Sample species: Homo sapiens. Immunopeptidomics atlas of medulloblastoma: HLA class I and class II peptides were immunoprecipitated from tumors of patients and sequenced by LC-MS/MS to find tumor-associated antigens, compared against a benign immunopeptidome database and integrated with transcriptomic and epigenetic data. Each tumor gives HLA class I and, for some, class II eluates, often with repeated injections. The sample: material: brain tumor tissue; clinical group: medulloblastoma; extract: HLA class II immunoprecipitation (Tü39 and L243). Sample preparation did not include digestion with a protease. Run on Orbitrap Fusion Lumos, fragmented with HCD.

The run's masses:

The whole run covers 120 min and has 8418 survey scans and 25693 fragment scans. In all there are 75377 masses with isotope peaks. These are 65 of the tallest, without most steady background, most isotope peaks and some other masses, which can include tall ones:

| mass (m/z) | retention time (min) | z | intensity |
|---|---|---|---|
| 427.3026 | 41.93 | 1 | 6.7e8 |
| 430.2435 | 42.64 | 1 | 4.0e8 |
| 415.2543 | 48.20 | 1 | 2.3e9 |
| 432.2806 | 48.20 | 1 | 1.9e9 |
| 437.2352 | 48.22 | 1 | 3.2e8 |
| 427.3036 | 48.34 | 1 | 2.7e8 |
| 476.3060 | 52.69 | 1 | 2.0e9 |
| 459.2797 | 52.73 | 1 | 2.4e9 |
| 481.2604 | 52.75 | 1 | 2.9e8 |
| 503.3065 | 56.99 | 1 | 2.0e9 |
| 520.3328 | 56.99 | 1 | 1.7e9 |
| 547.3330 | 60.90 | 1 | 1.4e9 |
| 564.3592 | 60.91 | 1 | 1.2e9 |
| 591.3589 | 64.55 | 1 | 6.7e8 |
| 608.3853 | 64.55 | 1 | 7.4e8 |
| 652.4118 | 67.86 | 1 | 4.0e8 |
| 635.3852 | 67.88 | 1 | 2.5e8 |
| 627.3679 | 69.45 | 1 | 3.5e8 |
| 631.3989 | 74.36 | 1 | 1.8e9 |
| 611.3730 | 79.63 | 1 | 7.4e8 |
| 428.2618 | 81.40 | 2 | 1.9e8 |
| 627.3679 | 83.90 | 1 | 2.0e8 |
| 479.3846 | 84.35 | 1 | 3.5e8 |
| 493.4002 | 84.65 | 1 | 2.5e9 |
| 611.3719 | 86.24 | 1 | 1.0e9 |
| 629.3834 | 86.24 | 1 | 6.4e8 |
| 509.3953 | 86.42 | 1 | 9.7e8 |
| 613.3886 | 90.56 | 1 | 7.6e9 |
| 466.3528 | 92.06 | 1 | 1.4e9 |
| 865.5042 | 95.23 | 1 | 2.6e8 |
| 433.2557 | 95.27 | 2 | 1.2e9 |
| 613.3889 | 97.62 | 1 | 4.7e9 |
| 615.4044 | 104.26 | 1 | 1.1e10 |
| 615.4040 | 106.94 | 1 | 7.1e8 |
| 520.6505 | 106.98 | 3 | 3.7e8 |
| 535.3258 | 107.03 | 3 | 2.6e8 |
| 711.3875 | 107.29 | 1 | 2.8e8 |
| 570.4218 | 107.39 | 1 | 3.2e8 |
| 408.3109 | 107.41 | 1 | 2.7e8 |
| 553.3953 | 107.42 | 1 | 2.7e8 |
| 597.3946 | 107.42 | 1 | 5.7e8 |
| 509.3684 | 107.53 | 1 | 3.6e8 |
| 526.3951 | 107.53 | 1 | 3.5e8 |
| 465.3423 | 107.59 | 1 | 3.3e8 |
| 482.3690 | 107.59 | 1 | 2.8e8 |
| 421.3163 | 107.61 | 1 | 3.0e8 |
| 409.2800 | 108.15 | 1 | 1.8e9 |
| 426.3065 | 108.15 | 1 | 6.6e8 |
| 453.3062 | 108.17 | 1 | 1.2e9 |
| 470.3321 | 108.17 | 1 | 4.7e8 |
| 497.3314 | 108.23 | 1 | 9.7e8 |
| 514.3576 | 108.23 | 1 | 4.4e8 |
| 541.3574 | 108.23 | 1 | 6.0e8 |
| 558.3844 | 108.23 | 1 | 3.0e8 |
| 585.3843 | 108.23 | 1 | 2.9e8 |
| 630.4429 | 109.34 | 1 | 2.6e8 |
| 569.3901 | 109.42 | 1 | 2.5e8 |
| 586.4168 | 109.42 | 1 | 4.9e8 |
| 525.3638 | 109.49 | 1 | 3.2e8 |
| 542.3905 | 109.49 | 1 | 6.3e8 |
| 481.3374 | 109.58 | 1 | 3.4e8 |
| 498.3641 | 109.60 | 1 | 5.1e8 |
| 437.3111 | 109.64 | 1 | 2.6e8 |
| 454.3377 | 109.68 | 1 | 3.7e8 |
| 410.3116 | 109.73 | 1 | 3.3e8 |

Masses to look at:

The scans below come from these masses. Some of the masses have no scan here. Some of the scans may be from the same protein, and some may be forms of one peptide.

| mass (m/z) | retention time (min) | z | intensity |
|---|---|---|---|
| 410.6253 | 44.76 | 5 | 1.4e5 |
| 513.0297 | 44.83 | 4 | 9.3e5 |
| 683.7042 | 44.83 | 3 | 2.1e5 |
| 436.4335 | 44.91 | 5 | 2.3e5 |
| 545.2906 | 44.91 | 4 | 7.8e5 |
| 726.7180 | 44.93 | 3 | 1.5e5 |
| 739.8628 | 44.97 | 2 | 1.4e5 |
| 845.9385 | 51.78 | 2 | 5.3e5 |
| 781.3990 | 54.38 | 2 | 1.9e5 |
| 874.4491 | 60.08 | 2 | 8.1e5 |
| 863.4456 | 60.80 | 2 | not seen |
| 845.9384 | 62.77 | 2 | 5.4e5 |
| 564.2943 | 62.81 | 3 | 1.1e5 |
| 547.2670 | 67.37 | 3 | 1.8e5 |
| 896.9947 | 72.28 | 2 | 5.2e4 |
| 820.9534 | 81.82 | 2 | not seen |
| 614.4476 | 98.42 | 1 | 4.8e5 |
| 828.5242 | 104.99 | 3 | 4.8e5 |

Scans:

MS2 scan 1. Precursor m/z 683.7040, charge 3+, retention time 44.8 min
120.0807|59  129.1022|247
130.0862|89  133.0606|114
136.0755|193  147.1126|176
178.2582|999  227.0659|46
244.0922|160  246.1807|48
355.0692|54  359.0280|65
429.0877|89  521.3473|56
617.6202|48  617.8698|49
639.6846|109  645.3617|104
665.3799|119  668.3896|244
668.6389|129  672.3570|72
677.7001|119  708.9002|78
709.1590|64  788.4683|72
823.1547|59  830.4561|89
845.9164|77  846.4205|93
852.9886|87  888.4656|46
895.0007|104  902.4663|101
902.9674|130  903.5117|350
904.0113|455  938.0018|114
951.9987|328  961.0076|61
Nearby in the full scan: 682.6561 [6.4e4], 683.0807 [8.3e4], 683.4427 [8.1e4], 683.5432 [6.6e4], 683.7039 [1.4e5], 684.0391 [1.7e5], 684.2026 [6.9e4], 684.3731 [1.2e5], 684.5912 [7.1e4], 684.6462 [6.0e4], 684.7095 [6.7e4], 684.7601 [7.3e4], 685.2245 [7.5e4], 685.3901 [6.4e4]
Proposed peptide: DQTEYLEERRIKEIVK (confidence 90%)
Fragment ions:
y1 +K 147.1126
y2 +V 246.1807
y8 2+ 521.3473
y12 2+ 788.4683
y13 2+ +E 852.9886
y14 2+ +T 903.5117
y15 3+ +Q 645.3617
b2 +DQ 244.0922
b13 2+ 845.9164
b14 2+ +I 902.4663
b15 2+ +V 951.9987
y1-H2O 129.1022
y1-NH3 130.0862
y14-NH3 2+ 895.0007
b2-NH3 227.0659
precursor-H2O 3+ 677.7001
imm(Y) 136.0755
b13 2+ iso1 846.4205
b14 2+ iso1 902.9674
y14 2+ iso1 904.0113

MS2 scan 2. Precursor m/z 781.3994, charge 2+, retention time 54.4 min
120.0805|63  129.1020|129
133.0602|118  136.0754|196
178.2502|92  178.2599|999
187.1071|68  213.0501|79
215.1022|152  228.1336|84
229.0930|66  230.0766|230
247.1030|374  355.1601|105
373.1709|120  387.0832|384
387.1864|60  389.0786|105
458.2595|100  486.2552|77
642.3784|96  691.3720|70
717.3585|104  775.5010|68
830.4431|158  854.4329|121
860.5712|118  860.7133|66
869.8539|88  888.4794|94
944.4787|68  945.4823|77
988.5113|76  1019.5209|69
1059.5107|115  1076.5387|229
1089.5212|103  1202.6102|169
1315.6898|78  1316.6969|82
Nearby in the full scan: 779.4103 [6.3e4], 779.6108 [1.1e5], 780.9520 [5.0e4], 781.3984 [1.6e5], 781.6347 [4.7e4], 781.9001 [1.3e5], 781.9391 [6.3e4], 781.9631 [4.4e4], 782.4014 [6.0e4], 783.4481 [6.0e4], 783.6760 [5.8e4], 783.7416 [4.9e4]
Proposed peptide: VDTGIGMTKADLINN (confidence 99%)
Fragment ions:
y1 +N 133.0602
y2 +N 247.1030
y8 888.4794
y9 +M 1019.5209
y10 +G 1076.5387
b2 +VD 215.1022
b4 +TG 373.1709
b5 +I 486.2552
b11 1089.5212
b12 +L 1202.6102
b13 +I 1315.6898
y2-H2O 229.0930
y2-NH3 230.0766
y10-NH3 1059.5107
b4-H2O 355.1601
a2 187.1071
a5 458.2595
internal GIG 228.1336
internal DTGI 387.1864
b13 iso1 1316.6969

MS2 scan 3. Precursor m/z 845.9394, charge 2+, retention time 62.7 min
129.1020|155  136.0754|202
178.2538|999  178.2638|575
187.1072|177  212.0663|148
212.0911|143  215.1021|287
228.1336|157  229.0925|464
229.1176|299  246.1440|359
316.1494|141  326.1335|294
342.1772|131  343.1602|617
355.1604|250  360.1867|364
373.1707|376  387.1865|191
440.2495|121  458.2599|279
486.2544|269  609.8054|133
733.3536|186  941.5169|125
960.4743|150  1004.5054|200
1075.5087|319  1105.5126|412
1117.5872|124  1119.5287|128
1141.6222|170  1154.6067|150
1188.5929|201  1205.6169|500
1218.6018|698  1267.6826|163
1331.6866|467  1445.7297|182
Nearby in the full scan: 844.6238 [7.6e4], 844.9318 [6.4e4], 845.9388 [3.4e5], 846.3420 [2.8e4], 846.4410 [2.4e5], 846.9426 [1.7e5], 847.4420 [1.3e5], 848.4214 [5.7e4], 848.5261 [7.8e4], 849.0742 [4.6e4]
Compared with scan 2, the neutral mass is about 129.08 Da heavier. Recurring here: scan 2's b2, b4 and b5. Moved by the same mass: scan 2's b11 to 1218.6018 (b12 here), b12 to 1331.6866 (b13 here), y10 to 1205.6169 (y11 here).
Proposed peptide: VDTGIGM(+15.99)TKADLINNL (confidence 99%)
Fragment ions:
y2 +NL 246.1440
y3 +N 360.1867
y11 1205.6169
b2 +VD 215.1021
b3 +T 316.1494
b4 +G 373.1707
b5 +I 486.2544
b11 1105.5126
b12 +L 1218.6018
b12 2+ 609.8054
b13 +I 1331.6866
b14 +N 1445.7297
y2-H2O 228.1336
y2-NH3 229.1176
y3-H2O 342.1772
y3-NH3 343.1602
y11-CH4SO 1141.6222
y11-NH3 1188.5929
b4-H2O 355.1604
b12-CH4SO 1154.6067
b13-CH4SO 1267.6826
a2 187.1072
a5 458.2599
internal NN 229.0925
internal DTGI 387.1865

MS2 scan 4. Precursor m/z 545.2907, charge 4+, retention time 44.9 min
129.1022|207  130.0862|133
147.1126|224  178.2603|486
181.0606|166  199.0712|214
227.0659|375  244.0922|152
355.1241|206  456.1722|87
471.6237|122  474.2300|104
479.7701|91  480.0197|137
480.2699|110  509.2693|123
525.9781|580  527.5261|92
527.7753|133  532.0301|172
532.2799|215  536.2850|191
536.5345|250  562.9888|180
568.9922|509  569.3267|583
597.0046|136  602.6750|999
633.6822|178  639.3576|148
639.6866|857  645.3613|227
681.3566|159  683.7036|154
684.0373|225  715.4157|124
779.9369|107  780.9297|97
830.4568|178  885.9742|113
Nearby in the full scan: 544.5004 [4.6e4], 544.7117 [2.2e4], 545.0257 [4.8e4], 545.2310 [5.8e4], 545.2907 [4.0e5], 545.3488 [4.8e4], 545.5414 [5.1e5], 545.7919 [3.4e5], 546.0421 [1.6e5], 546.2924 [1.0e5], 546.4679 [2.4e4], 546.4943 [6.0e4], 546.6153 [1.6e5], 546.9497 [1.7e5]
Proposed peptide: EDQTEYLEERRIKEIVK (confidence 90%)
Fragment ions:
y1 +K 147.1126
y11 3+ 471.6237
y12 3+ +Y 525.9781
y13 3+ +E 568.9922
y14 3+ +T 602.6750
y15 3+ +Q 645.3613
y16 3+ +D 683.7036
y1-H2O 129.1022
y1-NH3 130.0862
b2-H2O 227.0659
b3-H2O 355.1241
b4-H2O 456.1722
y13 3+ iso1 569.3267
y16 3+ iso1 684.0373

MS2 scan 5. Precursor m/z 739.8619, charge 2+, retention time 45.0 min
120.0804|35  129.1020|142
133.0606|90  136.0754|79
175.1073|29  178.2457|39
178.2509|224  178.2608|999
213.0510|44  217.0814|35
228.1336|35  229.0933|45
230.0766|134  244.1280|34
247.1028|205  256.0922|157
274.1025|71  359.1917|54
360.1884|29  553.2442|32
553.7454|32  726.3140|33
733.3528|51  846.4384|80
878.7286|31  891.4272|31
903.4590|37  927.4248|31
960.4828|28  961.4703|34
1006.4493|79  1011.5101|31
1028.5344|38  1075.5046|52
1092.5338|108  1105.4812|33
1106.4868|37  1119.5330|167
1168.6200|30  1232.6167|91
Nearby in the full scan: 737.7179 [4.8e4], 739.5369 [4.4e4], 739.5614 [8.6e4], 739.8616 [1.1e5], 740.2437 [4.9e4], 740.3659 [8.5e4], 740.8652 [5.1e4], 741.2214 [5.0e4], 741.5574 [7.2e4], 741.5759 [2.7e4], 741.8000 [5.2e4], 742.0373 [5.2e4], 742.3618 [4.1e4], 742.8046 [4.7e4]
Relative to scan 3, the neutral mass is about 212.15 Da lighter. Shifted by that mass: that scan's b5 to 274.1025 (b3 here), b12 to 1006.4493 (b10 here), b13 to 1119.5330 (b11 here).
Proposed peptide: DTGIGM(+15.99)TKADLINN (confidence 99%)
Fragment ions:
y1 +N 133.0606
y2 +N 247.1028
y3 +I 360.1884
y10 1092.5338
b2 +DT 217.0814
b3 +G 274.1025
b9 891.4272
b10 +D 1006.4493
b11 +L 1119.5330
b12 +I 1232.6167
y2-H2O 229.0933
y2-NH3 230.0766
y10-CH4SO 1028.5344
y10-NH3 1075.5046
b3-H2O 256.0922
b12-CH4SO 1168.6200
internal GIG 228.1336

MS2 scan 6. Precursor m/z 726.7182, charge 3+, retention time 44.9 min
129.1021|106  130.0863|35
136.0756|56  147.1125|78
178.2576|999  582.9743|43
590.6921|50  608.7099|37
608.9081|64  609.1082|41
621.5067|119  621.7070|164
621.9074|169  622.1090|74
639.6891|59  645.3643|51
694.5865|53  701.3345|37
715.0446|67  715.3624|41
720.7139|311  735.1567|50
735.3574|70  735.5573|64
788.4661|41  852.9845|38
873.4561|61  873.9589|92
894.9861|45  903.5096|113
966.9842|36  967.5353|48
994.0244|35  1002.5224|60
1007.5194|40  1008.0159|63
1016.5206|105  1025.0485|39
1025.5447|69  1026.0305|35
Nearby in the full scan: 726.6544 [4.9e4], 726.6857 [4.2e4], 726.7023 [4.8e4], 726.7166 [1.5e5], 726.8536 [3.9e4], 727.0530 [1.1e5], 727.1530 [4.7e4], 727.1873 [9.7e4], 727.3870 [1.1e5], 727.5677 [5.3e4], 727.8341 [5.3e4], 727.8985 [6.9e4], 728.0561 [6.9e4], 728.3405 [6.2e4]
Compared with scan 1, the neutral mass is about 129.04 Da heavier. The peaks in common include scan 1's y1, y12 2+, y13 2+, y14 2+ and y15 3+. Moved by the same mass, divided by the ion's charge: that scan's b14 2+ to 966.9842 (b15 2+ here), b15 2+ to 1016.5206 (b16 2+ here).
Proposed peptide: EDQTEYLEERRIKEIVK (confidence 90%)
Fragment ions:
y1 +K 147.1125
y12 2+ 788.4661
y13 2+ +E 852.9845
y14 2+ +T 903.5096
y15 2+ +Q 967.5353
y15 3+ 645.3643
y16 2+ +D 1025.0485
b15 2+ 966.9842
b16 2+ +V 1016.5206
y1-H2O 129.1021
y1-NH3 130.0863
y14-NH3 2+ 894.9861
b16-H2O 2+ 1007.5194
b16-NH3 2+ 1008.0159
precursor-H2O 3+ 720.7139
imm(Y) 136.0756
y16 2+ iso1 1025.5447

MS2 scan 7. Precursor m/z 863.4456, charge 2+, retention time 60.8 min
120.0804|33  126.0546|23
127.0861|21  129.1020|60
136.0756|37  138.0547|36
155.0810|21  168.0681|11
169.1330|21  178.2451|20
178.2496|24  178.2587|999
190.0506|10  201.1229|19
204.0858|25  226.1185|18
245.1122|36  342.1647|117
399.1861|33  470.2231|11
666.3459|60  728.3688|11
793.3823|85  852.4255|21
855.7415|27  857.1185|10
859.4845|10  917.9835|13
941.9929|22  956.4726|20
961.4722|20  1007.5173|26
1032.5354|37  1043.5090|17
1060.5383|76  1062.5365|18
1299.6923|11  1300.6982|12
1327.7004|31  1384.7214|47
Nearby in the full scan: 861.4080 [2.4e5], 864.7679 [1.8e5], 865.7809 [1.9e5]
Proposed peptide: VPDLAPGGPGAAGVPGAPPE (confidence 55%)
Fragment ions:
y2 +PE 245.1122
y3 +P 342.1647
y5 +GA 470.2231
y7 +VP 666.3459
b13 1060.5383
b17 1384.7214
a2 169.1330

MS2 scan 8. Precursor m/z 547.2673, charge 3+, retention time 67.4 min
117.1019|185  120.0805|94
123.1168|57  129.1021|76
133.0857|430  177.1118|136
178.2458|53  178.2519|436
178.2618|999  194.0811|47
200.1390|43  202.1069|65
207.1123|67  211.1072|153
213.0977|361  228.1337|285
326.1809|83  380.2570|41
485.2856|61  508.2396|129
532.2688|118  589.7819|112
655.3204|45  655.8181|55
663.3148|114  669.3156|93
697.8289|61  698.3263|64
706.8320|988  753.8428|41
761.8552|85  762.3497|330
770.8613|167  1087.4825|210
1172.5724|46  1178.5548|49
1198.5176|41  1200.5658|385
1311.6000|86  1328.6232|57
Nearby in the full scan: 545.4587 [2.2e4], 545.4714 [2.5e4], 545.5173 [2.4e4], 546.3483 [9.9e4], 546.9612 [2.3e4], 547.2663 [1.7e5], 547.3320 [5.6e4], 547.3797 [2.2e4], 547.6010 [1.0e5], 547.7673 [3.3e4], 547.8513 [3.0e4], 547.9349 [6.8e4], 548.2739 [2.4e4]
Proposed peptide: VQSFDFSRAFELHG (confidence 99%)
Fragment ions:
y2 +HG 213.0977
y3 +L 326.1809
y9 2+ 532.2688
y10 +D 1178.5548
y10 2+ 589.7819
y11 2+ +F 663.3148
y12 2+ +S 706.8320
y13 2+ +Q 770.8613
b2 +VQ 228.1337
y6-H2O 655.3204
y12-H2O 2+ 697.8289
y13-H2O 2+ 761.8552
y13-NH3 2+ 762.3497
b2-NH3 211.1072
a2 200.1390
imm(F) 120.0805
y12-H2O 2+ iso1 698.3263

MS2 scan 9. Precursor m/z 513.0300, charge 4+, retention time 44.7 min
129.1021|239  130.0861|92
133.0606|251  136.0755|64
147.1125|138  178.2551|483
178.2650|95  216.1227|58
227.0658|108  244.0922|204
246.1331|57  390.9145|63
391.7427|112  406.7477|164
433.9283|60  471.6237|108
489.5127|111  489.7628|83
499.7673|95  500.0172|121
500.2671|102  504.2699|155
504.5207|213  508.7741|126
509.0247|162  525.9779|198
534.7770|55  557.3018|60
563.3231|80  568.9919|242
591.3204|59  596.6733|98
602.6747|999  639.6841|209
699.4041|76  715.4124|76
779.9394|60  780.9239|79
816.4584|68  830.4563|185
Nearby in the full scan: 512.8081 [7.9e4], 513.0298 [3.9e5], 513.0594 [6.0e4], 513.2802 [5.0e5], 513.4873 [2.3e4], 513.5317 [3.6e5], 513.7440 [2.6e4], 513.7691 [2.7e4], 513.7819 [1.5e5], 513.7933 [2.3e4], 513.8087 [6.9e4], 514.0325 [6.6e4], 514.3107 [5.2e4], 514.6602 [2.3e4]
Against scan 4, the neutral mass is about 129.04 Da lighter. The peaks in common include scan 4's y1, y11 3+, y12 3+, y13 3+ and y14 3+.
Proposed peptide: DQTEYLEERRIKEIVK (confidence 90%)
Fragment ions:
y1 +K 147.1125
y9 3+ 390.9145
y10 3+ +E 433.9283
y11 3+ +L 471.6237
y12 3+ +Y 525.9779
y13 3+ +E 568.9919
y14 3+ +T 602.6747
b2 +DQ 244.0922
y1-H2O 129.1021
y1-NH3 130.0861
b2-NH3 227.0658
precursor-NH3 4+ 508.7741
imm(Y) 136.0755
precursor-NH3 4+ iso1 509.0247

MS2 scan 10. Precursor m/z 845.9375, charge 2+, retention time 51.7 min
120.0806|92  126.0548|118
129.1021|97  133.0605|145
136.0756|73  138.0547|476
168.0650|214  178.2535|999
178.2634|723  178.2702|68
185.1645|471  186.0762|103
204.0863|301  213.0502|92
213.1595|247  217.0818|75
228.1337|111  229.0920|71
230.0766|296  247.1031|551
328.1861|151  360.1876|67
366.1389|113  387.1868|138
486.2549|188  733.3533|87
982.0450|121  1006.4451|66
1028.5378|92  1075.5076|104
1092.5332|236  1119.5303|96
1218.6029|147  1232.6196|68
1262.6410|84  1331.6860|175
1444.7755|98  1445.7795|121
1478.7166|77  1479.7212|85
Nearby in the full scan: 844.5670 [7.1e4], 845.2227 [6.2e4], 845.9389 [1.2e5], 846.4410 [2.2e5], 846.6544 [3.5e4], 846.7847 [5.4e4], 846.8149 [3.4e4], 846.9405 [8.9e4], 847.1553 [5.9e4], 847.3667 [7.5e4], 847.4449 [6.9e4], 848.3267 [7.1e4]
Compared with scan 5, the neutral mass is about 212.15 Da heavier. Shared peaks include scan 5's y1, y2, y3 and y10. Moved by the same mass: scan 5's b3 to 486.2549 (b5 here), b10 to 1218.6029 (b12 here), b11 to 1331.6860 (b13 here), b12 to 1444.7755 (b14 here).
Proposed peptide: IVDTGIGM(+15.99)TKADLINN (confidence 75%); alternatively LVDTGIGM(+15.99)TKADLINN (confidence 20%)
Leucine and isoleucine cannot be told apart here.
Fragment ions for the first candidate:
y1 +N 133.0605
y2 +N 247.1031
y3 +I 360.1876
y10 1092.5332
y12 +GI 1262.6410
y14 +DT 1478.7166
b2 +IV 213.1595
b3 +D 328.1861
b5 +TG 486.2549
b12 1218.6029
b13 +L 1331.6860
b14 +I 1444.7755
y2-H2O 229.0920
y2-NH3 230.0766
y10-CH4SO 1028.5378
y10-NH3 1075.5076
a2 185.1645
internal GIG 228.1337
internal DTGI 387.1868
b14 iso1 1445.7795
y14 iso1 1479.7212

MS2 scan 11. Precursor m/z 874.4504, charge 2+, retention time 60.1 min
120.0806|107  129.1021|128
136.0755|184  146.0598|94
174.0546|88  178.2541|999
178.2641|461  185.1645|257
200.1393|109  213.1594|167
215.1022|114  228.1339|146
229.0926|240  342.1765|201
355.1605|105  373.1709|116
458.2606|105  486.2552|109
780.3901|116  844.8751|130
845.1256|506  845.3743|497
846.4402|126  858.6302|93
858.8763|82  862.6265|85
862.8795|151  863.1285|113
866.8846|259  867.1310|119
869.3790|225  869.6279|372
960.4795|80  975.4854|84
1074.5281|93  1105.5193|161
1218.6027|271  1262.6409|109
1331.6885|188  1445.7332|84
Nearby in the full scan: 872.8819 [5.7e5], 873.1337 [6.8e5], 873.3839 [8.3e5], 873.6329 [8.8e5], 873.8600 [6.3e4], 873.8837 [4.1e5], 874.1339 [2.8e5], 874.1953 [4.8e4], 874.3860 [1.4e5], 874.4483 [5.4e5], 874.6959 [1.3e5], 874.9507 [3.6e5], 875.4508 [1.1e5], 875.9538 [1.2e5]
Relative to scan 3, this peptide measures about 57.02 Da heavier. The peaks in common include scan 3's b2, b4, b5, b11, b12, b13 and b14. Moved by the same mass: scan 3's y11 to 1262.6409 (y12 here).
Proposed peptide: VDTGIGM(+15.99)TKADLINNLG (confidence 99%)
Fragment ions:
y12 1262.6409
b2 +VD 215.1022
b4 +TG 373.1709
b5 +I 486.2552
b11 1105.5193
b12 +L 1218.6027
b13 +I 1331.6885
b14 +N 1445.7332
b15 2+ +N 780.3901
b4-H2O 355.1605
a5 458.2606

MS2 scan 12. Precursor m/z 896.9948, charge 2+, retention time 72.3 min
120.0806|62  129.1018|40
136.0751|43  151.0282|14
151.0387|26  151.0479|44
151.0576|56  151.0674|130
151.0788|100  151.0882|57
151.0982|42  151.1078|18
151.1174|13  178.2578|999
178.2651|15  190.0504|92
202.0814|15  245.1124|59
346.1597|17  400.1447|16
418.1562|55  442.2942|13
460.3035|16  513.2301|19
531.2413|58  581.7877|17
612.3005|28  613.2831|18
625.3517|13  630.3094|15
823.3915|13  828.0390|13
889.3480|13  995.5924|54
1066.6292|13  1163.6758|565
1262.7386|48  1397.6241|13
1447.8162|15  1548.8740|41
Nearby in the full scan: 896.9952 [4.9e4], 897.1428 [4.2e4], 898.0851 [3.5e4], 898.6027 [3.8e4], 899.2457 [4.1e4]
Proposed peptide: SNTDLVPAPAVRILTPE (confidence 99%)
Fragment ions:
y2 +PE 245.1124
y3 +T 346.1597
y9 995.5924
y10 +A 1066.6292
y11 +P 1163.6758
y12 +V 1262.7386
b2 +SN 202.0814
b4 +TD 418.1562
b5 +L 531.2413
b6 +V 630.3094
b14 1447.8162
b15 +T 1548.8740
b4-H2O 400.1447
b5-H2O 513.2301
b6-H2O 612.3005
b6-NH3 613.2831

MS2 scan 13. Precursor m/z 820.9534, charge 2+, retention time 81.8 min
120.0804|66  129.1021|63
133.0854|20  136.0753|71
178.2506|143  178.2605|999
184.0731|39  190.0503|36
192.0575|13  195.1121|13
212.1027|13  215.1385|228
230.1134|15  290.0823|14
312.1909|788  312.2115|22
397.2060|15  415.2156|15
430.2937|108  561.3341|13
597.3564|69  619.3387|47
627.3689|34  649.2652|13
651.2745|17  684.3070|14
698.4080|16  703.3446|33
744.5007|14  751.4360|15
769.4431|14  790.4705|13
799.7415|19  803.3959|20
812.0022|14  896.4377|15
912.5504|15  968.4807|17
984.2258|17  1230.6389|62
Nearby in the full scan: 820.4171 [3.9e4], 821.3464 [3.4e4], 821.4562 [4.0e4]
Proposed peptide: AIETIVAAM(+15.99)SNLVPPV (confidence 90%)
Fragment ions:
y2 +PV 215.1385
y3 +P 312.1909
b4 415.2156
b6 +IV 627.3689
b7 +A 698.4080
b8 +A 769.4431
b12 1230.6389
b4-H2O 397.2060
b8-H2O 751.4360

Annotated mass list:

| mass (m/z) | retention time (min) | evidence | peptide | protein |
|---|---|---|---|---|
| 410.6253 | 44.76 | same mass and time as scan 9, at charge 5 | DQTEYLEERRIKEIVK | HSP90AA1 |
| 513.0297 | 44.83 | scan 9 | DQTEYLEERRIKEIVK | HSP90AA1 |
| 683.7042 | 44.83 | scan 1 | DQTEYLEERRIKEIVK | HSP90AA1 |
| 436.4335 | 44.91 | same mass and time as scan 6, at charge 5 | EDQTEYLEERRIKEIVK | HSP90AA1 |
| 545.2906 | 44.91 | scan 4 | EDQTEYLEERRIKEIVK | HSP90AA1 |
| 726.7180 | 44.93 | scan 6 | EDQTEYLEERRIKEIVK | HSP90AA1 |
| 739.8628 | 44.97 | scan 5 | DTGIGM(+15.99)TKADLINN | HSP90AA1 (or a close relative) |
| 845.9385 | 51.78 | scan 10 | IVDTGIGM(+15.99)TKADLINN (I or L uncertain) | HSP90AA1 (or a close relative) |
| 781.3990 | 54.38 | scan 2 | VDTGIGMTKADLINN | HSP90AA1 (or a close relative) |
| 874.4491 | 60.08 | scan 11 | VDTGIGM(+15.99)TKADLINNLG | HSP90AA1 (or a close relative) |
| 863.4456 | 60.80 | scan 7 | VPDLAPGGPGAAGVPGAPPE (uncertain) | GNAS, if the peptide is right |
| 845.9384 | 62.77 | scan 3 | VDTGIGM(+15.99)TKADLINNL | HSP90AA1 (or a close relative) |
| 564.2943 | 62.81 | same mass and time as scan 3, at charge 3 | VDTGIGM(+15.99)TKADLINNL | HSP90AA1 (or a close relative) |
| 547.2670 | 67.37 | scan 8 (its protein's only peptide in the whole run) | VQSFDFSRAFELHG | LAMA1 (rests on one peptide) |
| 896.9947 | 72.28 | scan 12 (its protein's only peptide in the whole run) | SNTDLVPAPAVRILTPE | GDF15 (rests on one peptide) |
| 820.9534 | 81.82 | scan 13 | AIETIVAAM(+15.99)SNLVPPV | GNAS |
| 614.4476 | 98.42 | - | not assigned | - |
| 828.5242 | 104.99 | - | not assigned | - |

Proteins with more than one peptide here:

- Scans 1, 2, 3, 4, 5, 6, 9, 10 and 11: 7 peptides of Heat shock protein HSP 90-alpha (HSP90AA1, P07900). These scans cover residues 91-108 and 192-208 of its 732 residues. 5 of the peptides could also come from a close relative.